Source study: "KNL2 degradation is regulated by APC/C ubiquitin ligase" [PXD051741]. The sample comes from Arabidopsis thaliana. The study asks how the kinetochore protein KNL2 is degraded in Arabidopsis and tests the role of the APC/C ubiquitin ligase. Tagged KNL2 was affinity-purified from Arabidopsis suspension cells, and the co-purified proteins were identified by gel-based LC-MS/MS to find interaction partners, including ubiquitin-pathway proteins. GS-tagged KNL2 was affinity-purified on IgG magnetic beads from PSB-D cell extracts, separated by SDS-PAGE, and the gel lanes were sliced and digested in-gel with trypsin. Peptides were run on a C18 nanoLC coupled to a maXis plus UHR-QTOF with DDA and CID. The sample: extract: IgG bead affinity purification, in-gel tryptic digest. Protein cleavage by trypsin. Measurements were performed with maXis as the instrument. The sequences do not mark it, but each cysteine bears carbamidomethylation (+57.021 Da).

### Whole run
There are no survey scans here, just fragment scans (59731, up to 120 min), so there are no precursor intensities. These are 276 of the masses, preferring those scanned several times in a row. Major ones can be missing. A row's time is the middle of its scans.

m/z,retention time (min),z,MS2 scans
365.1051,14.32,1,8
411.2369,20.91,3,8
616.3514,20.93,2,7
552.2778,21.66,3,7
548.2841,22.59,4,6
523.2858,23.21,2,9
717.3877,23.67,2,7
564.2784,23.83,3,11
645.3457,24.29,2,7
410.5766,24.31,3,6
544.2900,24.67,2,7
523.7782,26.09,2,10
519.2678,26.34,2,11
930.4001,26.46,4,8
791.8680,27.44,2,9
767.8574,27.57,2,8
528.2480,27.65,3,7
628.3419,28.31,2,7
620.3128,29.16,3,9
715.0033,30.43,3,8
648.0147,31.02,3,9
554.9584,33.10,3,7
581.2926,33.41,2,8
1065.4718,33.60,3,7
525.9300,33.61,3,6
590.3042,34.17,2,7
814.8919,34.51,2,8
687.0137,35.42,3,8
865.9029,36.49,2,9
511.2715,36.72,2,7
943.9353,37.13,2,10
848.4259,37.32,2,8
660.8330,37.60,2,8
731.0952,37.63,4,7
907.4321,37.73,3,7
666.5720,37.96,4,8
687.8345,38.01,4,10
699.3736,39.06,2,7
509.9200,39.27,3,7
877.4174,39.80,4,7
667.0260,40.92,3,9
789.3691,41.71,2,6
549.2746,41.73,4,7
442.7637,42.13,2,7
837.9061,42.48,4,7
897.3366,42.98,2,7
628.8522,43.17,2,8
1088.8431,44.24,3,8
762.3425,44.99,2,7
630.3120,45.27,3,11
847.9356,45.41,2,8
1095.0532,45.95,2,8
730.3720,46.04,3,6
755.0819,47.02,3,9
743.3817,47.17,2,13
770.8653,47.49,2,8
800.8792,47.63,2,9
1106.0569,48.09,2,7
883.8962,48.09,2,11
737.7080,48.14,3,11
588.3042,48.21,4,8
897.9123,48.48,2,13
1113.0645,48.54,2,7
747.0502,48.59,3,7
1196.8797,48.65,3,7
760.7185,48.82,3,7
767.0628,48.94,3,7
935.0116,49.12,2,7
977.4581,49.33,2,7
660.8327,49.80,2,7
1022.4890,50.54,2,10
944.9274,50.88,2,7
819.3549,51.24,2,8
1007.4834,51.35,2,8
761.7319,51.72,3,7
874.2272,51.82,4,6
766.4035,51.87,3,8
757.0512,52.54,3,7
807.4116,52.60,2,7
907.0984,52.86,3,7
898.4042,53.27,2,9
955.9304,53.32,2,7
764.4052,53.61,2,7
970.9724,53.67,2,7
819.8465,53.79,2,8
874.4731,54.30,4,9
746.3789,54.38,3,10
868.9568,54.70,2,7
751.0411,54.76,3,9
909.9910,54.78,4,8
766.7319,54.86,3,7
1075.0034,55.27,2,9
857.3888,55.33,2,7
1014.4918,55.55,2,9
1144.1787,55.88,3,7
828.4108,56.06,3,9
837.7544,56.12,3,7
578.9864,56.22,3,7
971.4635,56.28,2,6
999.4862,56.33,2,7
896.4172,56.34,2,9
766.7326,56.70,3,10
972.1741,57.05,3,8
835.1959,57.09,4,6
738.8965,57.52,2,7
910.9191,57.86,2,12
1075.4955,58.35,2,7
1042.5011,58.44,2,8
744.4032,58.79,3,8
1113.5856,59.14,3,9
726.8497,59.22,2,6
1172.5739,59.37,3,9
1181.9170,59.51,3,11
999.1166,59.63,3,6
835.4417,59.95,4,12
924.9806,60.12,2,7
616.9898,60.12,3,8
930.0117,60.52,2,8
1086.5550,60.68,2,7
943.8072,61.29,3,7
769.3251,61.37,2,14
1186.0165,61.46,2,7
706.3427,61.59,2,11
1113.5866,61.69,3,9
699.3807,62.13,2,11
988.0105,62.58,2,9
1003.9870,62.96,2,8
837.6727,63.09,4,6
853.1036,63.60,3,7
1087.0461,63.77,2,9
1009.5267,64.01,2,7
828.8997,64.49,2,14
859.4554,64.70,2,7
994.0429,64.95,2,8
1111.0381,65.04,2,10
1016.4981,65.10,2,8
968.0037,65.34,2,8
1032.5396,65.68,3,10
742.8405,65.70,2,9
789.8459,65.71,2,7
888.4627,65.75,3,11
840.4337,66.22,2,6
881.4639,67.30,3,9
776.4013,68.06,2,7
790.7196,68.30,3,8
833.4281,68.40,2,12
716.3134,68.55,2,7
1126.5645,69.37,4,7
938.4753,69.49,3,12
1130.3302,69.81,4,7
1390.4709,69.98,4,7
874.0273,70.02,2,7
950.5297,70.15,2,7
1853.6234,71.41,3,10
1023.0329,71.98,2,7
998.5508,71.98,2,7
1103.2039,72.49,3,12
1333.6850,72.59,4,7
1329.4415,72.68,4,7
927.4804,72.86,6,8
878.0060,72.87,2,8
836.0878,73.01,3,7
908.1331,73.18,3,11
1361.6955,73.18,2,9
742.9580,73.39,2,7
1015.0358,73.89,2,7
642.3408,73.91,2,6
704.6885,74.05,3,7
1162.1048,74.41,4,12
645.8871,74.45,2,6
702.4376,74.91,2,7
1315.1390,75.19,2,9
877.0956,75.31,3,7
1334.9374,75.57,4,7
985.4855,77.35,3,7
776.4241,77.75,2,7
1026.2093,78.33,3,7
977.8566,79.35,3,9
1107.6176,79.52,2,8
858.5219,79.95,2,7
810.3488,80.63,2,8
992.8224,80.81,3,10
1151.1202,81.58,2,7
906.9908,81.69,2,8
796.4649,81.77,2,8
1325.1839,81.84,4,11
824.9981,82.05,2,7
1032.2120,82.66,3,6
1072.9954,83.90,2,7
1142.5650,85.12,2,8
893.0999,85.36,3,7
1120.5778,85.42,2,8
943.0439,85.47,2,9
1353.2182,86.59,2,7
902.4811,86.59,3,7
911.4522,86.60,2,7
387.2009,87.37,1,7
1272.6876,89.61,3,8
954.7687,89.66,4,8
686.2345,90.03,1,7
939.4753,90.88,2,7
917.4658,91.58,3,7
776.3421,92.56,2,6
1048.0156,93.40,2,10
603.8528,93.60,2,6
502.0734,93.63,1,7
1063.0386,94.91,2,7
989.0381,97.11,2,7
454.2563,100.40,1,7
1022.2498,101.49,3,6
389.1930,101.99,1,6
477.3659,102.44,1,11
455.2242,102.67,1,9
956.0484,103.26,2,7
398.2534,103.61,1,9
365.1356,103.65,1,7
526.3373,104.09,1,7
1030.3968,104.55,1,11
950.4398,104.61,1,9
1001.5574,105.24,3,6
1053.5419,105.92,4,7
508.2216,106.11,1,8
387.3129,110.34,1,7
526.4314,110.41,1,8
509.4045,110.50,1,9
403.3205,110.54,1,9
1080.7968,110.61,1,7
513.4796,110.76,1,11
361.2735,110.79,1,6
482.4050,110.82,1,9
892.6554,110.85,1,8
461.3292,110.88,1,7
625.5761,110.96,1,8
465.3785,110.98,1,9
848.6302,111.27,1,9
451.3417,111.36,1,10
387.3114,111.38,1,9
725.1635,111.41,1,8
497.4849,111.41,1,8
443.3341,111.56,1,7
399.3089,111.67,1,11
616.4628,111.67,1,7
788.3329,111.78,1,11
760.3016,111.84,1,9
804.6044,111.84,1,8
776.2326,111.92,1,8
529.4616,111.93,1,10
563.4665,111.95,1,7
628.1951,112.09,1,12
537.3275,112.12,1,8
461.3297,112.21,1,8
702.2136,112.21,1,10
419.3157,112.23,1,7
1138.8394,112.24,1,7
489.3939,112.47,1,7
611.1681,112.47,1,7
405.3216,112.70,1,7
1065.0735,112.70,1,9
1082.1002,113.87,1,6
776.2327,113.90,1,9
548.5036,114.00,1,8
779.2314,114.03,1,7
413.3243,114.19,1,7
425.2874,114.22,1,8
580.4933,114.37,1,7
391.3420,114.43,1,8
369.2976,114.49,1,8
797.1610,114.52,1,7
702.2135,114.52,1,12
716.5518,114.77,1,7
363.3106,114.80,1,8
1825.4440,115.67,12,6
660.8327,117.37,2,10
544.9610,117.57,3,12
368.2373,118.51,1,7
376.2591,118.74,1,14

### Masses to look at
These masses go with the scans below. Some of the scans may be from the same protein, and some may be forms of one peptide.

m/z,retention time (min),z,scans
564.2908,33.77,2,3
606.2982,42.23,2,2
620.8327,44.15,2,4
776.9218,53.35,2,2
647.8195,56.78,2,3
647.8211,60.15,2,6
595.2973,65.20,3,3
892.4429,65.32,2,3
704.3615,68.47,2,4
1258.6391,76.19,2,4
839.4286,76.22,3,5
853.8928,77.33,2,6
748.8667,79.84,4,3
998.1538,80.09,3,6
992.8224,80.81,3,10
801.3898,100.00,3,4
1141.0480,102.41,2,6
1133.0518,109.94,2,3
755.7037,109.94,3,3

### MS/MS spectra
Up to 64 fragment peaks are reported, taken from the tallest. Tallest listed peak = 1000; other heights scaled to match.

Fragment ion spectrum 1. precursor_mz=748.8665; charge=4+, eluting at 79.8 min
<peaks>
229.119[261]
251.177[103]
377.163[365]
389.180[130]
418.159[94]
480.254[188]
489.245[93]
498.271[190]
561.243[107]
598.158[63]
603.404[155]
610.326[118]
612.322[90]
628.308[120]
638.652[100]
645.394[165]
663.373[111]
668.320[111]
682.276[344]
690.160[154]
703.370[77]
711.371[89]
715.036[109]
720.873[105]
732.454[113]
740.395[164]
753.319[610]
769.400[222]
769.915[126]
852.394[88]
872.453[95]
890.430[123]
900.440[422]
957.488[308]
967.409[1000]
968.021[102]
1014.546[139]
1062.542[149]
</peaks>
Peak annotations: 498.271 [y(4)+], 740.395 [y(6)+], 480.254 [y(12)+++], 769.400 [y(13)++], 900.440 [y(15)++], 682.276 [b(6)+], 753.319 [b(7)+], 377.163 [b(7)++], 852.394 [b(8)+], 967.409 [b(9)+], 711.371 [y(12)-NH3++], 1062.542 [y(18)-NH3++], 229.119 [int. DL]
Rank 1: HNAETEAVDLLM[Oxidation]DVEDLDLLLEHVDK (strong, 90%)
From: 26S proteasome non-ATPase regulatory subunit 2 homolog A (RPN1A, Q9SIV2)

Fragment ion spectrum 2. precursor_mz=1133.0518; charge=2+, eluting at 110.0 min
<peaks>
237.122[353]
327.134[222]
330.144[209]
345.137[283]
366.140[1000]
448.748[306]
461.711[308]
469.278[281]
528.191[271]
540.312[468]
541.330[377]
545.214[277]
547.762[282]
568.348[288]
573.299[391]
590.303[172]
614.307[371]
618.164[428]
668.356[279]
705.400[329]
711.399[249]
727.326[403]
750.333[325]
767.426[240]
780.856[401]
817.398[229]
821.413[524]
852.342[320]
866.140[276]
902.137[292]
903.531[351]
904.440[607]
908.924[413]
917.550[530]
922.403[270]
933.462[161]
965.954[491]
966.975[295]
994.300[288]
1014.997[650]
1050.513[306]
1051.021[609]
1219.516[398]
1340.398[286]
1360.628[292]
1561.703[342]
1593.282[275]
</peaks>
Peak annotations: 237.122 [y(2)+], 705.400 [y(6)+], 917.550 [y(8)+], 345.137 [b(3)+], 545.214 [b(5)+], 1219.516 [b(11)+], 327.134 [b(3)-H2O+], 528.191 [b(5)-NH3+], 727.326 [b(7)-H2O+]
Rank 1: QSEEASIDDLMELVQQIVAF (strong, 90%)
From: 26S proteasome non-ATPase regulatory subunit 2 homolog A (RPN1A, Q9SIV2)

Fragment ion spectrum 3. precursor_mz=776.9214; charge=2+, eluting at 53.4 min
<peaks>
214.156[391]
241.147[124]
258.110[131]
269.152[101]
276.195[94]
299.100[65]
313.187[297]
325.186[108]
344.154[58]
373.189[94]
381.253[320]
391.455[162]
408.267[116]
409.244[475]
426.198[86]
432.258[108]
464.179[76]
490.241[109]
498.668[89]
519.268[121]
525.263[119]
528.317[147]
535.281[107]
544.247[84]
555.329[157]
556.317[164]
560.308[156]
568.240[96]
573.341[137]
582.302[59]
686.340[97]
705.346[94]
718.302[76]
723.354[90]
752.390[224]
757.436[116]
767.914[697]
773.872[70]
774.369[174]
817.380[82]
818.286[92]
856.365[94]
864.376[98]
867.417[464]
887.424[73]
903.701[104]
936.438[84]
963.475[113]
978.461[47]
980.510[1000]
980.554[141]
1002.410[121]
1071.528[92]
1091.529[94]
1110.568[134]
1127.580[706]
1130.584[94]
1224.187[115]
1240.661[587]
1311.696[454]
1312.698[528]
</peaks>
Peak annotations: 409.244 [y(3)+], 752.390 [y(6)+], 867.417 [y(7)+], 980.510 [y(8)+], 1127.580 [y(9)+], 1240.661 [y(10)+], 1311.696 [y(11)+], 313.187 [b(3)+], 573.341 [b(5)+], 963.475 [y(8)-NH3+], 408.267 [b(4)-H2O+], 555.329 [b(5)-H2O+], 556.317 [b(5)-NH3+], 214.156 [a(2)+], 767.914 [precursor-H2O++], 344.154 [int. NTQ], 1312.698 [y(11)+ 13C]
Rank 1: QIALFLDNTQYVK (very strong, 99%)
From: 26S proteasome non-ATPase regulatory subunit 2 homolog A (RPN1A, Q9SIV2)

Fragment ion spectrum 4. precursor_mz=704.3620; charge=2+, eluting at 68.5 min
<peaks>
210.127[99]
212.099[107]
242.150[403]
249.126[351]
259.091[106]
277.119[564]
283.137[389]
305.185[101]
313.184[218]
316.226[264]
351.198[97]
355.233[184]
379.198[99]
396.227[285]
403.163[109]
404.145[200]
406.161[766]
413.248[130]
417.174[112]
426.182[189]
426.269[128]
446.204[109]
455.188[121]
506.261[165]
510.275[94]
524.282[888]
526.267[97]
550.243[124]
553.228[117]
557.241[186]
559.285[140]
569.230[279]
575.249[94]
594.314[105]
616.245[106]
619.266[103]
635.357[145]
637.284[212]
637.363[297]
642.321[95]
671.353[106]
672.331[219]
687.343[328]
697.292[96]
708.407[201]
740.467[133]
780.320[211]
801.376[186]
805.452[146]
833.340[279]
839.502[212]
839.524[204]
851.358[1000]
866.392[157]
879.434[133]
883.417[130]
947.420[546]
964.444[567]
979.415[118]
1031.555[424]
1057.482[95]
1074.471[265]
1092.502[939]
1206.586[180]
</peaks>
Peak annotations: 316.226 [y(3)+], 839.502 [y(8)+], 277.119 [b(2)+], 406.161 [b(3)+], 569.230 [b(4)+], 780.320 [b(6)+], 851.358 [b(7)+], 964.444 [b(8)+], 1092.502 [b(9)+], 426.269 [y(4)-H2O+], 833.340 [b(7)-H2O+], 947.420 [b(8)-NH3+], 249.126 [a(2)+], 242.150 [int. LQ], 259.091 [int. EE], 355.233 [int. LQI], 396.227 [int. PNAL], 446.204 [int. YPNA], 524.282 [int. PNALQ], 637.363 [int. PNALQI]
Rank 1: FEEYPNALQIAL (very strong, 99%)
From: 26S proteasome non-ATPase regulatory subunit 2 homolog A (RPN1A, Q9SIV2)

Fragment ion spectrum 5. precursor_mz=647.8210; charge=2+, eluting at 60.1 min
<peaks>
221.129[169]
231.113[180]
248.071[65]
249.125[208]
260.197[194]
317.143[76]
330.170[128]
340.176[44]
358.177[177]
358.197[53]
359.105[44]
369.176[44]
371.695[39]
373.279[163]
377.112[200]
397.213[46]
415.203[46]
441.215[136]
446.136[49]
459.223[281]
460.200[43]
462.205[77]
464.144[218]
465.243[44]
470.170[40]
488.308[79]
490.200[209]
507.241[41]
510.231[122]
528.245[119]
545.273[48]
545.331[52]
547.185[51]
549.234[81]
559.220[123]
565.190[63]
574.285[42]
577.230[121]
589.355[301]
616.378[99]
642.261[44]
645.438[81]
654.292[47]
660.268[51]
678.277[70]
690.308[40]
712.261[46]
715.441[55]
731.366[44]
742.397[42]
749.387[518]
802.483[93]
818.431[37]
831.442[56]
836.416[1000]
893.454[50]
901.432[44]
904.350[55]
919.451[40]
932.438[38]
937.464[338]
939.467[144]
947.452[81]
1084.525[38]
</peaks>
Peak annotations: 260.197 [y(2)+], 373.279 [y(3)+], 488.308 [y(4)+], 589.355 [y(5)+], 749.387 [y(6)+], 836.416 [y(7)+], 937.464 [y(8)+], 1084.525 [y(9)+], 358.177 [b(3)+], 459.223 [b(4)+], 731.366 [y(6)-H2O+], 919.451 [y(8)-H2O+], 441.215 [b(4)-H2O+], 528.245 [b(5)-H2O+], 904.350 [b(8)-H2O+], 221.129 [int. FT-CO], 231.113 [int. FT-H2O], 248.071 [int. SC], 249.125 [int. FT], 377.112 [int. CTD], 464.144 [int. SCTD]
Rank 1: [Gln->pyro-Glu]-QVFTSCTDLLK (very strong, 99%)
From: 26S proteasome non-ATPase regulatory subunit 2 homolog A (RPN1A, Q9SIV2)

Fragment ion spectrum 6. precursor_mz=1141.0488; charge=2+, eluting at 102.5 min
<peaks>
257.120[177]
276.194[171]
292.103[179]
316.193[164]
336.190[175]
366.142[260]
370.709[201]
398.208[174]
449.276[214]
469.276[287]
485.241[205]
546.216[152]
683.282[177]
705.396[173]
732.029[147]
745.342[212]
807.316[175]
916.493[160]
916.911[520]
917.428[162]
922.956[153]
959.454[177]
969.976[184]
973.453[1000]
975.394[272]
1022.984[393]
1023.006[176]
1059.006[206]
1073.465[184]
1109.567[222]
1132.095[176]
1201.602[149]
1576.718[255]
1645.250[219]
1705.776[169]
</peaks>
Peak annotations: 336.190 [y(3)+], 449.276 [y(4)+], 705.396 [y(6)+], 745.342 [b(7)+], 975.394 [b(9)+], 1576.718 [b(14)+]
Rank 1: QSEEASIDDLM[Oxidation]ELVQQIVAF (strong, 90%)
From: 26S proteasome non-ATPase regulatory subunit 2 homolog A (RPN1A, Q9SIV2)

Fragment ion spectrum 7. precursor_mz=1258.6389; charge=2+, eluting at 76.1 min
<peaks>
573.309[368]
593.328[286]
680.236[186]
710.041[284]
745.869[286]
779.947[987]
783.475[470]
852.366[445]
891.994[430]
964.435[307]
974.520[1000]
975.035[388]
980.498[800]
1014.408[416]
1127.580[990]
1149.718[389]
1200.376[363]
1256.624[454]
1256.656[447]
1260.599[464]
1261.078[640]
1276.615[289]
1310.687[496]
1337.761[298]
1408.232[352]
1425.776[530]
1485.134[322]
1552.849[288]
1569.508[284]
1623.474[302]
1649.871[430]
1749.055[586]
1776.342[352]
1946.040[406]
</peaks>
Against scan 3, the neutral mass is about 963.43 Da heavier. Recurring here: that scan's y(8)+ and y(9)+. Shifted by that mass: that scan's b(3)+ to 1276.615 (b(11)+ here).
Peak annotations: 980.498 [y(8)+], 1127.580 [y(9)+], 1552.849 [y(13)+], 974.520 [y(17)++], 964.435 [b(8)+], 1276.615 [b(11)+], 1649.871 [b(14)+]
Rank 1: FEEYPNALQIALFLDNTQYVK (strong, 90%)
From: 26S proteasome non-ATPase regulatory subunit 2 homolog A (RPN1A, Q9SIV2)

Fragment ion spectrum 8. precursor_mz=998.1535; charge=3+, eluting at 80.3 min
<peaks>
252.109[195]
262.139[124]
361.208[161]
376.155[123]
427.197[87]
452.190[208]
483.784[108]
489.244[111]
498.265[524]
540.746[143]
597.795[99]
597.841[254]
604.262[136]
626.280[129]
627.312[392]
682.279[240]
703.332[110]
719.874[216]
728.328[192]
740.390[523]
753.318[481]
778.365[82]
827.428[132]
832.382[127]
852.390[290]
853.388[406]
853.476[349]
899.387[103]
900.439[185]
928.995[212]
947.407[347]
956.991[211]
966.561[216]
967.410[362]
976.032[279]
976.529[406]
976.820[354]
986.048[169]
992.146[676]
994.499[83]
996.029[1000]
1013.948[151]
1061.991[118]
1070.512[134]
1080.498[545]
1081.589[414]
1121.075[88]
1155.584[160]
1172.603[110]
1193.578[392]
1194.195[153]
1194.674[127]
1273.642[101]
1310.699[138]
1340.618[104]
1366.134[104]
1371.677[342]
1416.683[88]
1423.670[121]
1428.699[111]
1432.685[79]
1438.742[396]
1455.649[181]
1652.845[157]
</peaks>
Same neutral mass as scan 1, in a different charge state and at about the same time. Shared peaks include that scan's b(6)+, b(7)+, b(8)+, b(9)+, y(4)+, y(6)+ and y(15)++.
Peak annotations: 262.139 [y(2)+], 361.208 [y(3)+], 498.265 [y(4)+], 627.312 [y(5)+], 740.390 [y(6)+], 853.476 [y(7)+], 966.561 [y(8)+], 483.784 [y(8)++], 1081.589 [y(9)+], 1194.674 [y(10)+], 597.841 [y(10)++], 1438.742 [y(12)+], 719.874 [y(12)++], 1652.845 [y(14)+], 900.439 [y(15)++], 956.991 [y(16)++], 252.109 [b(2)+], 452.190 [b(4)+], 682.279 [b(6)+], 753.318 [b(7)+], 852.390 [b(8)+], 967.410 [b(9)+], 1080.498 [b(10)+], 540.746 [b(10)++], 1193.578 [b(11)+], 1340.618 [b(12)+], 1455.649 [b(13)+], 728.328 [b(13)++], 1013.948 [b(18)++], 1423.670 [b(25)++], 1061.991 [b(19)-NH3++], 976.820 [precursor-CH4SO+++], 992.146 [precursor-H2O+++], 376.155 [int. LM[Oxidation]D]
Rank 1: HNAETEAVDLLM[Oxidation]DVEDLDLLLEHVDK (very strong, 99%)
From: 26S proteasome non-ATPase regulatory subunit 2 homolog A (RPN1A, Q9SIV2)

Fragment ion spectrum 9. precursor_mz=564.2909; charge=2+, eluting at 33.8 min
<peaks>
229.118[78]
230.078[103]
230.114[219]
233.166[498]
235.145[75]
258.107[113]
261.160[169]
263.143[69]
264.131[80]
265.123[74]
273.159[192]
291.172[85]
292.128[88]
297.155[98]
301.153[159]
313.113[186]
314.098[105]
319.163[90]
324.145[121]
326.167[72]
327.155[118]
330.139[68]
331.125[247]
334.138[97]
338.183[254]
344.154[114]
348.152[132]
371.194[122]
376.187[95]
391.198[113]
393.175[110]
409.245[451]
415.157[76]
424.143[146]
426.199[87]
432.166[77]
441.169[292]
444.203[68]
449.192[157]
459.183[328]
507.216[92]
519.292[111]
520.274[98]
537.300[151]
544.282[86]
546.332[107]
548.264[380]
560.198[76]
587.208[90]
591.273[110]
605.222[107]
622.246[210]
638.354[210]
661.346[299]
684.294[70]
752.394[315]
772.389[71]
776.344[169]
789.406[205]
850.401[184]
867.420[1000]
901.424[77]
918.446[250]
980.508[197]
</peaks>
Against scan 3, the neutral mass is about 425.26 Da lighter. The peaks in common include that scan's y(3)+, y(6)+, y(7)+ and y(8)+.
Peak annotations: 409.245 [y(3)+], 537.300 [y(4)+], 638.354 [y(5)+], 752.394 [y(6)+], 867.420 [y(7)+], 980.508 [y(8)+], 261.160 [b(2)+], 376.187 [b(3)+], 591.273 [b(5)+], 519.292 [y(4)-H2O+], 520.274 [y(4)-NH3+], 850.401 [y(7)-NH3+], 233.166 [a(2)+], 313.113 [int. DNT-H2O], 331.125 [int. DNT], 344.154 [int. NTQ], 391.198 [int. QYV], 393.175 [int. TQY], 459.183 [int. DNTQ]
Rank 1: FLDNTQYVK (very strong, 99%)
From: 26S proteasome non-ATPase regulatory subunit 2 homolog A (RPN1A, Q9SIV2)

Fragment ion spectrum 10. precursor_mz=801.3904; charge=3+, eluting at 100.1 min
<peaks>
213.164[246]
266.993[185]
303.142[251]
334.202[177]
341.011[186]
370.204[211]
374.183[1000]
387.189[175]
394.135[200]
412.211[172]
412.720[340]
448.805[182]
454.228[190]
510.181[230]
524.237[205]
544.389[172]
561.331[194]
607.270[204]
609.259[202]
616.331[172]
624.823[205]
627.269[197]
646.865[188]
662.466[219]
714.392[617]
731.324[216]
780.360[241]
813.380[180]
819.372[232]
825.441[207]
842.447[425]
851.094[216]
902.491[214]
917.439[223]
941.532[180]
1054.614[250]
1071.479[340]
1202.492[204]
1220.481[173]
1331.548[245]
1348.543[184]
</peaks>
Compared with scan 2, this peptide measures about 137.06 Da heavier. Moved by the same mass: scan 2's y(2)+ to 374.183 (y(3)+ here), y(6)+ to 842.447 (y(7)+ here), y(8)+ to 1054.614 (y(9)+ here).
Peak annotations: 303.142 [y(2)+], 374.183 [y(3)+], 714.392 [y(6)+], 842.447 [y(7)+], 941.532 [y(8)+], 1054.614 [y(9)+], 1348.543 [b(12)+], 825.441 [y(7)-NH3+], 1202.492 [b(11)-NH3+], 1331.548 [b(12)-NH3+], 387.189 [int. ASID]
Rank 1: QSEEASIDDLMELVQQIVAFH (strong, 90%)
From: 26S proteasome non-ATPase regulatory subunit 2 homolog A (RPN1A, Q9SIV2)

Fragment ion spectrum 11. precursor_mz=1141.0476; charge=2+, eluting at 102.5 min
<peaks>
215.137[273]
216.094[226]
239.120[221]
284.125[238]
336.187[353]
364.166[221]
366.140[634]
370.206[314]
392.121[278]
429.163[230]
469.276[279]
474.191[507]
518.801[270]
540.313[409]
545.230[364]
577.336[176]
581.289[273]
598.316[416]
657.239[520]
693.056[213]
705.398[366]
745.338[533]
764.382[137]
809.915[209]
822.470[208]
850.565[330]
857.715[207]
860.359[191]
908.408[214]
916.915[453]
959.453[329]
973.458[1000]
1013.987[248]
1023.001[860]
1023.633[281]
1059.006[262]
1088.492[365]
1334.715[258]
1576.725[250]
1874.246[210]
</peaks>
The same precursor as scan 6 and at about the same time. Recurring here: that scan's b(7)+, b(14)+, y(3)+ and y(6)+.
Peak annotations: 336.187 [y(3)+], 577.336 [y(5)+], 705.398 [y(6)+], 216.094 [b(2)+], 474.191 [b(4)+], 545.230 [b(5)+], 745.338 [b(7)+], 860.359 [b(8)+], 1088.492 [b(10)+], 1576.725 [b(14)+], 469.276 [int. LVQQ]
Rank 1: QSEEASIDDLM[Oxidation]ELVQQIVAF (strong, 90%)
From: 26S proteasome non-ATPase regulatory subunit 2 homolog A (RPN1A, Q9SIV2)

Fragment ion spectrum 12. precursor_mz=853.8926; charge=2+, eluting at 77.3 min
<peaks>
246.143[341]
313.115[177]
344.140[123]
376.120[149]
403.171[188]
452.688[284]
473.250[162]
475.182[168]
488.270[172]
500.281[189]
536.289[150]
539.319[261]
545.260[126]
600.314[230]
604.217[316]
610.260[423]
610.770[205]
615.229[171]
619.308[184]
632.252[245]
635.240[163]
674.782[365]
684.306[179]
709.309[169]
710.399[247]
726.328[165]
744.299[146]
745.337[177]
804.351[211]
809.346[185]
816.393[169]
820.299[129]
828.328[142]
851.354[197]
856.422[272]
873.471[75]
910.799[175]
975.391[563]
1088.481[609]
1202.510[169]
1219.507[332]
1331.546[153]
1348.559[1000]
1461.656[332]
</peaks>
Peak annotations: 246.143 [y(2)+], 488.270 [y(4)+], 619.308 [y(5)+], 632.252 [b(6)+], 745.337 [b(7)+], 975.391 [b(9)+], 1088.481 [b(10)+], 1219.507 [b(11)+], 1348.559 [b(12)+], 1461.656 [b(13)+], 615.229 [b(6)-NH3+], 1202.510 [b(11)-NH3+], 1331.546 [b(12)-NH3+], 475.182 [int. DDLM]
Rank 1: QSEEASIDDLMELVQ (very strong, 99%)
From: 26S proteasome non-ATPase regulatory subunit 2 homolog A (RPN1A, Q9SIV2)

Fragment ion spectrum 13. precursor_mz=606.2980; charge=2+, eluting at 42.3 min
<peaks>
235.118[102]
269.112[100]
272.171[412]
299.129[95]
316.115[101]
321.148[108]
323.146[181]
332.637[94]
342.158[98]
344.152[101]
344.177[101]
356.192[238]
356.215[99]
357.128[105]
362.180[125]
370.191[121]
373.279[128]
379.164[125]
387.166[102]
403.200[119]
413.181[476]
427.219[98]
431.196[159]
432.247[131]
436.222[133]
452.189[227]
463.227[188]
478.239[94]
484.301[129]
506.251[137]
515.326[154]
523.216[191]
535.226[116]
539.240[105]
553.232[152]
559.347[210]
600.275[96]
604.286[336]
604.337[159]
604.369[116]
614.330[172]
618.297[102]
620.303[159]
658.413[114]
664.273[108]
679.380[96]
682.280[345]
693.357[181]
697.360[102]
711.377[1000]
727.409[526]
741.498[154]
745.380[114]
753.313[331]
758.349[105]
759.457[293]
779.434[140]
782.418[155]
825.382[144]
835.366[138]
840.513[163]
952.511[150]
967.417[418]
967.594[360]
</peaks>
Compared with scan 1, this peptide measures about 1780.86 Da lighter. The peaks in common include scan 1's b(6)+, b(7)+ and b(9)+.
Peak annotations: 323.146 [b(3)+], 452.189 [b(4)+], 553.232 [b(5)+], 682.280 [b(6)+], 753.313 [b(7)+], 967.417 [b(9)+], 535.226 [b(5)-H2O+], 664.273 [b(6)-H2O+], 332.637 [b(6)-H2O++], 835.366 [b(8)-NH3+]
Rank 1: HNAETEAVDLL (very strong, 99%)
From: 26S proteasome non-ATPase regulatory subunit 2 homolog A (RPN1A, Q9SIV2) (or a close relative)

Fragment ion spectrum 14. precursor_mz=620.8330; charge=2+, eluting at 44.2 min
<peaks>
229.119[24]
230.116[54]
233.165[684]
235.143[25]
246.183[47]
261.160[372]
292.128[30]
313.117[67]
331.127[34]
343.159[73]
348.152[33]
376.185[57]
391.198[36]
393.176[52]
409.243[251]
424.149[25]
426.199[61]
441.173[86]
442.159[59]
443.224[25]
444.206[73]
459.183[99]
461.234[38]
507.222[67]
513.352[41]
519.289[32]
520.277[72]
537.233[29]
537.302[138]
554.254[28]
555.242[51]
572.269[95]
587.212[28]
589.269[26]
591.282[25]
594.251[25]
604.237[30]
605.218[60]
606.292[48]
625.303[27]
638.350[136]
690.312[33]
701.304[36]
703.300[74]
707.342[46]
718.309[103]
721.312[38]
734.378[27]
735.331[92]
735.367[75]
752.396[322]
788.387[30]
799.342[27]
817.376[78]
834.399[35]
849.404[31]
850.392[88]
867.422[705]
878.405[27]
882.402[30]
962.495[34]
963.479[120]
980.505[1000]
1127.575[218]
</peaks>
Against scan 9, the neutral mass is about 113.08 Da heavier. Recurring here: scan 9's y(3)+, y(4)+, y(5)+, y(6)+, y(7)+ and y(8)+.
Peak annotations: 246.183 [y(2)+], 409.243 [y(3)+], 537.302 [y(4)+], 638.350 [y(5)+], 752.396 [y(6)+], 867.422 [y(7)+], 980.505 [y(8)+], 1127.575 [y(9)+], 261.160 [b(2)+], 519.289 [y(4)-H2O+], 520.277 [y(4)-NH3+], 734.378 [y(6)-H2O+], 735.367 [y(6)-NH3+], 849.404 [y(7)-H2O+], 850.392 [y(7)-NH3+], 962.495 [y(8)-H2O+], 963.479 [y(8)-NH3+], 233.165 [a(2)+], 229.119 [int. LD], 230.116 [int. TQ], 292.128 [int. QY], 313.117 [int. DNT-H2O], 331.127 [int. DNT], 376.185 [int. FLD], 391.198 [int. QYV], 393.176 [int. TQY], 444.206 [int. LDNT], 459.183 [int. DNTQ], 507.222 [int. NTQY]
Rank 1: LFLDNTQYVK (very strong, 99%)
From: 26S proteasome non-ATPase regulatory subunit 2 homolog A (RPN1A, Q9SIV2)

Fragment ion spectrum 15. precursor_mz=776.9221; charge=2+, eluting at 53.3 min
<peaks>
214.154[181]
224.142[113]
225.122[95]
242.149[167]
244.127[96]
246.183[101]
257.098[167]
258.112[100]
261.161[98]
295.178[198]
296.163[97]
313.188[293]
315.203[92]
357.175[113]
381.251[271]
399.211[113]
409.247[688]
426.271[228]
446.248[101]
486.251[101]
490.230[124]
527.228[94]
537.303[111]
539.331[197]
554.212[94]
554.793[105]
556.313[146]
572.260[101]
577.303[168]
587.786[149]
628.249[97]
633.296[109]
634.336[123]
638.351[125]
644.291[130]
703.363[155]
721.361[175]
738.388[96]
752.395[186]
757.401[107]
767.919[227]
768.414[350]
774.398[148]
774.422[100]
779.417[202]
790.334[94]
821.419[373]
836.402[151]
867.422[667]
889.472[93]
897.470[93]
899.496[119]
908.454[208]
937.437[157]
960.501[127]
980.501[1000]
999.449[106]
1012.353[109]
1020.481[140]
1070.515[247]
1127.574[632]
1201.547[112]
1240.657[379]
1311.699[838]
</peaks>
The same precursor as scan 3 and at about the same time. Recurring here: that scan's b(3)+, y(3)+, y(6)+, y(7)+, y(8)+, y(9)+, y(10)+ and y(11)+.
Peak annotations: 246.183 [y(2)+], 409.247 [y(3)+], 537.303 [y(4)+], 638.351 [y(5)+], 752.395 [y(6)+], 867.422 [y(7)+], 980.501 [y(8)+], 1127.574 [y(9)+], 1240.657 [y(10)+], 1311.699 [y(11)+], 242.149 [b(2)+], 313.188 [b(3)+], 426.271 [b(4)+], 224.142 [b(2)-H2O+], 225.122 [b(2)-NH3+], 295.178 [b(3)-H2O+], 296.163 [b(3)-NH3+], 556.313 [b(5)-NH3+], 214.154 [a(2)+], 767.919 [precursor-H2O++], 768.414 [precursor-NH3++], 261.161 [int. LF], 490.230 [int. FLDN]
Rank 1: QIALFLDNTQYVK (very strong, 99%)
From: 26S proteasome non-ATPase regulatory subunit 2 homolog A (RPN1A, Q9SIV2)

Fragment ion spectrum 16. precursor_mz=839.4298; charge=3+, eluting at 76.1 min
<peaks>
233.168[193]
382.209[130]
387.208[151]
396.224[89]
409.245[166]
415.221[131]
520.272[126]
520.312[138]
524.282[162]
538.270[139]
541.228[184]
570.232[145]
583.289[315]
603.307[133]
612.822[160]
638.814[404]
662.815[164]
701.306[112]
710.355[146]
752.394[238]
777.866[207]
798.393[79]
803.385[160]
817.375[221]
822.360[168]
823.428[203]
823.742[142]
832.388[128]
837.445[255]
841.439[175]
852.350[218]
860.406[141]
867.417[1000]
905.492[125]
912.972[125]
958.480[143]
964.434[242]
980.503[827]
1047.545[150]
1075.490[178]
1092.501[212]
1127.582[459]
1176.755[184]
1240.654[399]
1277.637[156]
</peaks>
The same neutral mass as scan 7, at another charge and at about the same time. Shared peaks include that scan's b(8)+, y(8)+ and y(9)+.
Peak annotations: 409.245 [y(3)+], 752.394 [y(6)+], 867.417 [y(7)+], 980.503 [y(8)+], 1127.582 [y(9)+], 1240.654 [y(10)+], 964.434 [b(8)+], 1092.501 [b(9)+], 520.272 [y(4)-NH3+], 1047.545 [y(18)-NH3++], 396.224 [int. PNAL], 524.282 [int. PNALQ]
Rank 1: FEEYPNALQIALFLDNTQYVK (strong, 90%)
From: 26S proteasome non-ATPase regulatory subunit 2 homolog A (RPN1A, Q9SIV2)

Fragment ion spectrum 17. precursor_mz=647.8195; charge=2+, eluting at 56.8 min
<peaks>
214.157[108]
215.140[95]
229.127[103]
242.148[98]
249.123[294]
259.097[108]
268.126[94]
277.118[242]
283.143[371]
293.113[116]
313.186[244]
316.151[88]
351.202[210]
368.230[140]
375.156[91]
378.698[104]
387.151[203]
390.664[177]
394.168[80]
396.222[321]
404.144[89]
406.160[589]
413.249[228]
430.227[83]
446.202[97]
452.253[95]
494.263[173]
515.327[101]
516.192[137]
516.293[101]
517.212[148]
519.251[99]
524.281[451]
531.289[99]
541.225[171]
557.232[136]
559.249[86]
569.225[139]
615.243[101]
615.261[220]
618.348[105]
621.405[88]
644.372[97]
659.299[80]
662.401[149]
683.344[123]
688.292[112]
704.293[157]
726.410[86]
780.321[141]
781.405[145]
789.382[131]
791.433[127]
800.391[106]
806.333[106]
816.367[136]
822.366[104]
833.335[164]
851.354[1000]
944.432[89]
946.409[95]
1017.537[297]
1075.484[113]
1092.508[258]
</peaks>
Compared with scan 4, the neutral mass is about 113.09 Da lighter. The peaks in common include that scan's b(2)+, b(3)+, b(4)+, b(6)+, b(7)+ and b(9)+. Shifted by that mass: scan 4's y(8)+ to 726.410 (y(7)+ here).
Peak annotations: 515.327 [y(5)+], 726.410 [y(7)+], 277.118 [b(2)+], 406.160 [b(3)+], 569.225 [b(4)+], 780.321 [b(6)+], 851.354 [b(7)+], 1092.508 [b(9)+], 313.186 [y(3)-H2O+], 833.335 [b(7)-H2O+], 1075.484 [b(9)-NH3+], 249.123 [a(2)+], 541.225 [a(4)+], 396.222 [int. PNAL], 446.202 [int. YPNA], 524.281 [int. PNALQ]
Rank 1: FEEYPNALQIA (very strong, 99%)
From: 26S proteasome non-ATPase regulatory subunit 2 homolog A (RPN1A, Q9SIV2)

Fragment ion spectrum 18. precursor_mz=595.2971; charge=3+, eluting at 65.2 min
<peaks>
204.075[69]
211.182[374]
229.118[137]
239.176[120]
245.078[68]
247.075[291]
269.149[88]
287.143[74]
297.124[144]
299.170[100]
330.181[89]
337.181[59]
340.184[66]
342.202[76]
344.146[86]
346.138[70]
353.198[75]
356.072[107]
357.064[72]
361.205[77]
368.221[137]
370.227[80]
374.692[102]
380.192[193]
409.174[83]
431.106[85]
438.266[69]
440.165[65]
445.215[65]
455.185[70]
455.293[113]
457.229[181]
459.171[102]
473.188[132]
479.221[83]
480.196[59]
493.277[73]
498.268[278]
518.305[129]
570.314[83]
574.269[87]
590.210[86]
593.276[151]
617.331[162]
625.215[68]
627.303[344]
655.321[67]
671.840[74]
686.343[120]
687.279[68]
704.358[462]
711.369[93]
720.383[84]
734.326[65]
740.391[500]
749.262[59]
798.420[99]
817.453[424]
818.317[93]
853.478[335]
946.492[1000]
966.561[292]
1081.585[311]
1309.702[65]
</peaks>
Against scan 8, this peptide measures about 1208.57 Da lighter. Shared peaks include that scan's y(3)+, y(4)+, y(5)+, y(6)+, y(7)+, y(8)+ and y(9)+. Moved by the same mass: that scan's b(13)+ to 247.075 (b(2)+ here).
Peak annotations: 361.205 [y(3)+], 498.268 [y(4)+], 627.303 [y(5)+], 740.391 [y(6)+], 853.478 [y(7)+], 966.561 [y(8)+], 1081.585 [y(9)+], 1309.702 [y(11)+], 247.075 [b(2)+], 346.138 [b(3)+], 590.210 [b(5)+], 818.317 [b(7)+], 711.369 [y(12)-NH3++], 342.202 [int. LDL], 344.146 [int. DVE], 380.192 [int. LEH], 457.229 [int. VEDL], 459.171 [int. DVED], 473.188 [int. EDLD], 493.277 [int. LLEH]
Rank 1: MDVEDLDLLLEHVDK (very strong, 99%)
From: 26S proteasome non-ATPase regulatory subunit 2 homolog A (RPN1A, Q9SIV2)

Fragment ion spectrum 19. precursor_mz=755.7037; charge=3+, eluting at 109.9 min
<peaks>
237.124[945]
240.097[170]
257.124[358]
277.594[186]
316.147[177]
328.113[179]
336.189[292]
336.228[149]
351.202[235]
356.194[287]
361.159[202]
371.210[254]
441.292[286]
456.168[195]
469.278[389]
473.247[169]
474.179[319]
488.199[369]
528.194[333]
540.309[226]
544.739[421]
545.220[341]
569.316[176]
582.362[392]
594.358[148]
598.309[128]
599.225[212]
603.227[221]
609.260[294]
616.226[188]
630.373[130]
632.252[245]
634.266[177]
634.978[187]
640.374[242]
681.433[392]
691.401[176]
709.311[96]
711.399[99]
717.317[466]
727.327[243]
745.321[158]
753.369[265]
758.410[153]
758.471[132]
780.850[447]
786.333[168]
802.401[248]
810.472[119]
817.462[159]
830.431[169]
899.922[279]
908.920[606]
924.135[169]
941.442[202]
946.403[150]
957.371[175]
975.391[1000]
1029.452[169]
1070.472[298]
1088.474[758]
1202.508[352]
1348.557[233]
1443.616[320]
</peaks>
Against scan 11, the neutral mass is about 15.99 Da lighter. Shared peaks include that scan's b(4)+, b(5)+, b(10)+ and y(3)+.
Peak annotations: 237.124 [y(2)+], 336.189 [y(3)+], 474.179 [b(4)+], 545.220 [b(5)+], 632.252 [b(6)+], 975.391 [b(9)+], 1088.474 [b(10)+], 1348.557 [b(12)+], 328.113 [b(3)-NH3+], 456.168 [b(4)-H2O+], 528.194 [b(5)-NH3+], 727.327 [b(7)-H2O+], 957.371 [b(9)-H2O+], 1070.472 [b(10)-H2O+], 356.194 [int. VQQ], 469.278 [int. LVQQ]
Rank 1: QSEEASIDDLMELVQQIVAF (strong, 90%)
From: 26S proteasome non-ATPase regulatory subunit 2 homolog A (RPN1A, Q9SIV2)

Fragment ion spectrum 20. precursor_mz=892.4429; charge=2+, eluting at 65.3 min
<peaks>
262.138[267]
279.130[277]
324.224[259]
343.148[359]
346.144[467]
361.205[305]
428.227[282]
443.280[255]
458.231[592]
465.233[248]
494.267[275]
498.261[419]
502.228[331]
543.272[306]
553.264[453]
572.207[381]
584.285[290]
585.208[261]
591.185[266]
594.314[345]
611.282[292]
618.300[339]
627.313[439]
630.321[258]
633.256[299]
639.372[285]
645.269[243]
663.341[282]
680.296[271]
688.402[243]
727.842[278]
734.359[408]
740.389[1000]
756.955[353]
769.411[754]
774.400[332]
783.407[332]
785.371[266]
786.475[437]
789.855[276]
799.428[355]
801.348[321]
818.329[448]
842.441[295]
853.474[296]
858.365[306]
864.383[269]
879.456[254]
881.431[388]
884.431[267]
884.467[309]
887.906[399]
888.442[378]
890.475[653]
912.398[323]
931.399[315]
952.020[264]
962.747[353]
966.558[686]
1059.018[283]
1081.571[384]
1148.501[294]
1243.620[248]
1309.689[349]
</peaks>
The same neutral mass as scan 18, at another charge and at about the same time. Shared peaks include scan 18's y(3)+, y(4)+, y(5)+, y(6)+, y(7)+, y(8)+, y(9)+ and y(11)+.
Peak annotations: 262.138 [y(2)+], 361.205 [y(3)+], 498.261 [y(4)+], 627.313 [y(5)+], 740.389 [y(6)+], 853.474 [y(7)+], 966.558 [y(8)+], 1081.571 [y(9)+], 1309.689 [y(11)+], 769.411 [y(13)++], 346.144 [b(3)+], 818.329 [b(7)+], 931.399 [b(8)+], 572.207 [b(5)-H2O+]
Rank 1: MDVEDLDLLLEHVDK (very strong, 99%)
From: 26S proteasome non-ATPase regulatory subunit 2 homolog A (RPN1A, Q9SIV2)

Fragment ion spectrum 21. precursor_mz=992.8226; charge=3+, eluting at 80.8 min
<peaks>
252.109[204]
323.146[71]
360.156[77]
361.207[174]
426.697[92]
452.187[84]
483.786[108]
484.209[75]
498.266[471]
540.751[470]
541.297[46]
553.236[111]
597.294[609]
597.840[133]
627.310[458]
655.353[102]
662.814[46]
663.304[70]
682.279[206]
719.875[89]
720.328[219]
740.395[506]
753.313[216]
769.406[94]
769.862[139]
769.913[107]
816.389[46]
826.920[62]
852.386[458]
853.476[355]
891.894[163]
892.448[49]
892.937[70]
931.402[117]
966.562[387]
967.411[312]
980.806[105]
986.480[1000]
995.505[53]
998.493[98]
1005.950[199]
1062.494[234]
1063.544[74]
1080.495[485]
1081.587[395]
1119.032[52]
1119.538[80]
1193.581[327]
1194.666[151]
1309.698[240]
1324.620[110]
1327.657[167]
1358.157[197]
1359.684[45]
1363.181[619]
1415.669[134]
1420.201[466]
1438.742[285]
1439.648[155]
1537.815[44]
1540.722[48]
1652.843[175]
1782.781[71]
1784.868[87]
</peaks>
Against scan 1, this peptide measures about 15.99 Da lighter. The peaks in common include that scan's b(6)+, b(7)+, b(8)+, b(9)+, y(4)+, y(6)+ and y(13)++. Moved by the same mass, divided by the ion's charge: that scan's y(15)++ to 892.448.
Peak annotations: 361.207 [y(3)+], 498.266 [y(4)+], 627.310 [y(5)+], 740.395 [y(6)+], 853.476 [y(7)+], 966.562 [y(8)+], 483.786 [y(8)++], 1081.587 [y(9)+], 541.297 [y(9)++], 1194.666 [y(10)+], 597.840 [y(10)++], 1309.698 [y(11)+], 655.353 [y(11)++], 1438.742 [y(12)+], 719.875 [y(12)++], 1537.815 [y(13)+], 769.406 [y(13)++], 1652.843 [y(14)+], 826.920 [y(14)++], 892.448 [y(15)++], 1327.657 [y(23)++], 1363.181 [y(24)++], 1420.201 [y(25)++], 252.109 [b(2)+], 323.146 [b(3)+], 452.187 [b(4)+], 553.236 [b(5)+], 682.279 [b(6)+], 753.313 [b(7)+], 852.386 [b(8)+], 426.697 [b(8)++], 967.411 [b(9)+], 484.209 [b(9)++], 1080.495 [b(10)+], 540.751 [b(10)++], 1193.581 [b(11)+], 597.294 [b(11)++], 1324.620 [b(12)+], 662.814 [b(12)++], 1439.648 [b(13)+], 720.328 [b(13)++], 769.862 [b(14)++], 1782.781 [b(16)+], 891.894 [b(16)++], 1005.950 [b(18)++], 1062.494 [b(19)++], 1119.032 [b(20)++], 1358.157 [b(24)++], 1415.669 [b(25)++], 360.156 [int. LMD], 769.913 [y(13)++ 13C], 1119.538 [b(20)++ 13C]
Rank 1: HNAETEAVDLLMDVEDLDLLLEHVDK (very strong, 99%)
From: 26S proteasome non-ATPase regulatory subunit 2 homolog A (RPN1A, Q9SIV2)

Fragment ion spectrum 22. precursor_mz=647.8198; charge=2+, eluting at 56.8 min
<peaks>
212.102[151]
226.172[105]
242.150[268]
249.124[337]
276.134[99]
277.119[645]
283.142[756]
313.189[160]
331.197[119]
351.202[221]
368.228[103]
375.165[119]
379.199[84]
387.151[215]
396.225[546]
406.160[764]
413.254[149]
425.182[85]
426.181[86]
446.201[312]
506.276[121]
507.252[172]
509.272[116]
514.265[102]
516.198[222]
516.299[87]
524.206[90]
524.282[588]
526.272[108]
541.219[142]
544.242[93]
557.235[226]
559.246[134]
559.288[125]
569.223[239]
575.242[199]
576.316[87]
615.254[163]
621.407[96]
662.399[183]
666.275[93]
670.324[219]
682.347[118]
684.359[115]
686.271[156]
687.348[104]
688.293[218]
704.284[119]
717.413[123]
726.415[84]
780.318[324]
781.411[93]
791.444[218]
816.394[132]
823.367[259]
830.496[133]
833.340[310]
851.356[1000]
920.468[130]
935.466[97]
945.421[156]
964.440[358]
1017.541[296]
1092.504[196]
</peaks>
The same precursor as scan 17 and at about the same time. Recurring here: scan 17's b(2)+, b(3)+, b(4)+, b(6)+, b(7)+, b(9)+ and y(7)+.
Peak annotations: 331.197 [y(3)+], 726.415 [y(7)+], 277.119 [b(2)+], 406.160 [b(3)+], 569.223 [b(4)+], 666.275 [b(5)+], 780.318 [b(6)+], 851.356 [b(7)+], 964.440 [b(8)+], 1092.504 [b(9)+], 313.189 [y(3)-H2O+], 833.340 [b(7)-H2O+], 249.124 [a(2)+], 823.367 [a(7)+], 283.142 [int. PNA], 375.165 [int. YPN], 396.225 [int. PNAL], 446.201 [int. YPNA], 524.282 [int. PNALQ]
Rank 1: FEEYPNALQIA (very strong, 99%)
From: 26S proteasome non-ATPase regulatory subunit 2 homolog A (RPN1A, Q9SIV2)

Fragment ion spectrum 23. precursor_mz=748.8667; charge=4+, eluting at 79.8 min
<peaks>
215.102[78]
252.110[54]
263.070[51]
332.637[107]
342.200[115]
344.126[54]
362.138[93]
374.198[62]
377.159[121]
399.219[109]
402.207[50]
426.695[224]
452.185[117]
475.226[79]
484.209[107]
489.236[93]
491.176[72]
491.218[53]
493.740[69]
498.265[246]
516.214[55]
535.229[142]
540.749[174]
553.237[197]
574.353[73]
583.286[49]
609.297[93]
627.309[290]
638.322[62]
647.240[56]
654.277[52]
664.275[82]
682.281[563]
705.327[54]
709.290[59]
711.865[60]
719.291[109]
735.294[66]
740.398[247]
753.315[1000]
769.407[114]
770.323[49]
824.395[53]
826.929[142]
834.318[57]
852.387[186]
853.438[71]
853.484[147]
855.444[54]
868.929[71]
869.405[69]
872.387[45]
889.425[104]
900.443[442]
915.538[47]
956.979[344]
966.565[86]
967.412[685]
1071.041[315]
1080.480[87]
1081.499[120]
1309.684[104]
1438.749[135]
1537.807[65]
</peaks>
The same precursor as scan 1 and at about the same time. Recurring here: that scan's b(7)+, b(7)++, b(8)+, b(9)+, y(4)+, y(6)+, y(13)++ and y(15)++.
Peak annotations: 498.265 [y(4)+], 627.309 [y(5)+], 740.398 [y(6)+], 853.484 [y(7)+], 966.565 [y(8)+], 1309.684 [y(11)+], 1438.749 [y(12)+], 1537.807 [y(13)+], 769.407 [y(13)++], 826.929 [y(14)++], 900.443 [y(15)++], 956.979 [y(16)++], 638.322 [y(16)+++], 1071.041 [y(18)++], 252.110 [b(2)+], 452.185 [b(4)+], 553.237 [b(5)+], 682.281 [b(6)+], 753.315 [b(7)+], 377.159 [b(7)++], 852.387 [b(8)+], 426.695 [b(8)++], 967.412 [b(9)+], 484.209 [b(9)++], 1080.480 [b(10)+], 540.749 [b(10)++], 609.297 [y(5)-H2O+], 535.229 [b(5)-H2O+], 664.275 [b(6)-H2O+], 332.637 [b(6)-H2O++], 735.294 [b(7)-H2O+], 824.395 [a(8)+], 215.102 [int. VD], 263.070 [int. M[Oxidation]D], 342.200 [int. DLL], 362.138 [int. M[Oxidation]DV], 489.236 [int. DLLM[Oxidation]]
Rank 1: HNAETEAVDLLM[Oxidation]DVEDLDLLLEHVDK (very strong, 99%)
From: 26S proteasome non-ATPase regulatory subunit 2 homolog A (RPN1A, Q9SIV2)

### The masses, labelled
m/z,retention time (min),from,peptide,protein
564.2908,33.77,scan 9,FLDNTQYVK,RPN1A
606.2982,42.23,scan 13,HNAETEAVDLL,RPN1A (or a close relative)
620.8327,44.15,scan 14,LFLDNTQYVK,RPN1A
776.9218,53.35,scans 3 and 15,QIALFLDNTQYVK,RPN1A
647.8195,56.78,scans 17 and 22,FEEYPNALQIA,RPN1A
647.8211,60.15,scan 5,[Gln->pyro-Glu]-QVFTSCTDLLK,RPN1A
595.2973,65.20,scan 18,MDVEDLDLLLEHVDK,RPN1A
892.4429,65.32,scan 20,MDVEDLDLLLEHVDK,RPN1A
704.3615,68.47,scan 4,FEEYPNALQIAL,RPN1A
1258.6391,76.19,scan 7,FEEYPNALQIALFLDNTQYVK,RPN1A
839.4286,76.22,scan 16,FEEYPNALQIALFLDNTQYVK,RPN1A
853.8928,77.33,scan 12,QSEEASIDDLMELVQ,RPN1A
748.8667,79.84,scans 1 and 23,HNAETEAVDLLM[Oxidation]DVEDLDLLLEHVDK,RPN1A
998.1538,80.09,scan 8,HNAETEAVDLLM[Oxidation]DVEDLDLLLEHVDK,RPN1A
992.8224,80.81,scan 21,HNAETEAVDLLMDVEDLDLLLEHVDK,RPN1A
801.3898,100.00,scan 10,QSEEASIDDLMELVQQIVAFH,RPN1A
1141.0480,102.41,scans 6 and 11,QSEEASIDDLM[Oxidation]ELVQQIVAF,RPN1A
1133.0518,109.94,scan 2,QSEEASIDDLMELVQQIVAF,RPN1A
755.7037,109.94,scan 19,QSEEASIDDLMELVQQIVAF,RPN1A

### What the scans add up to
- Scans 1, 2, 3, 4, 5, 6, 7, 8, 9, 10, 11, 12, 13, 14, 15, 16, 17, 18, 19, 20, 21, 22 and 23: 13 peptides of 26S proteasome non-ATPase regulatory subunit 2 homolog A (RPN1A, Q9SIV2). These scans cover residues 170-190, 193-218 and 254-285 of its 891 residues. 1 of the peptides could also come from a close relative.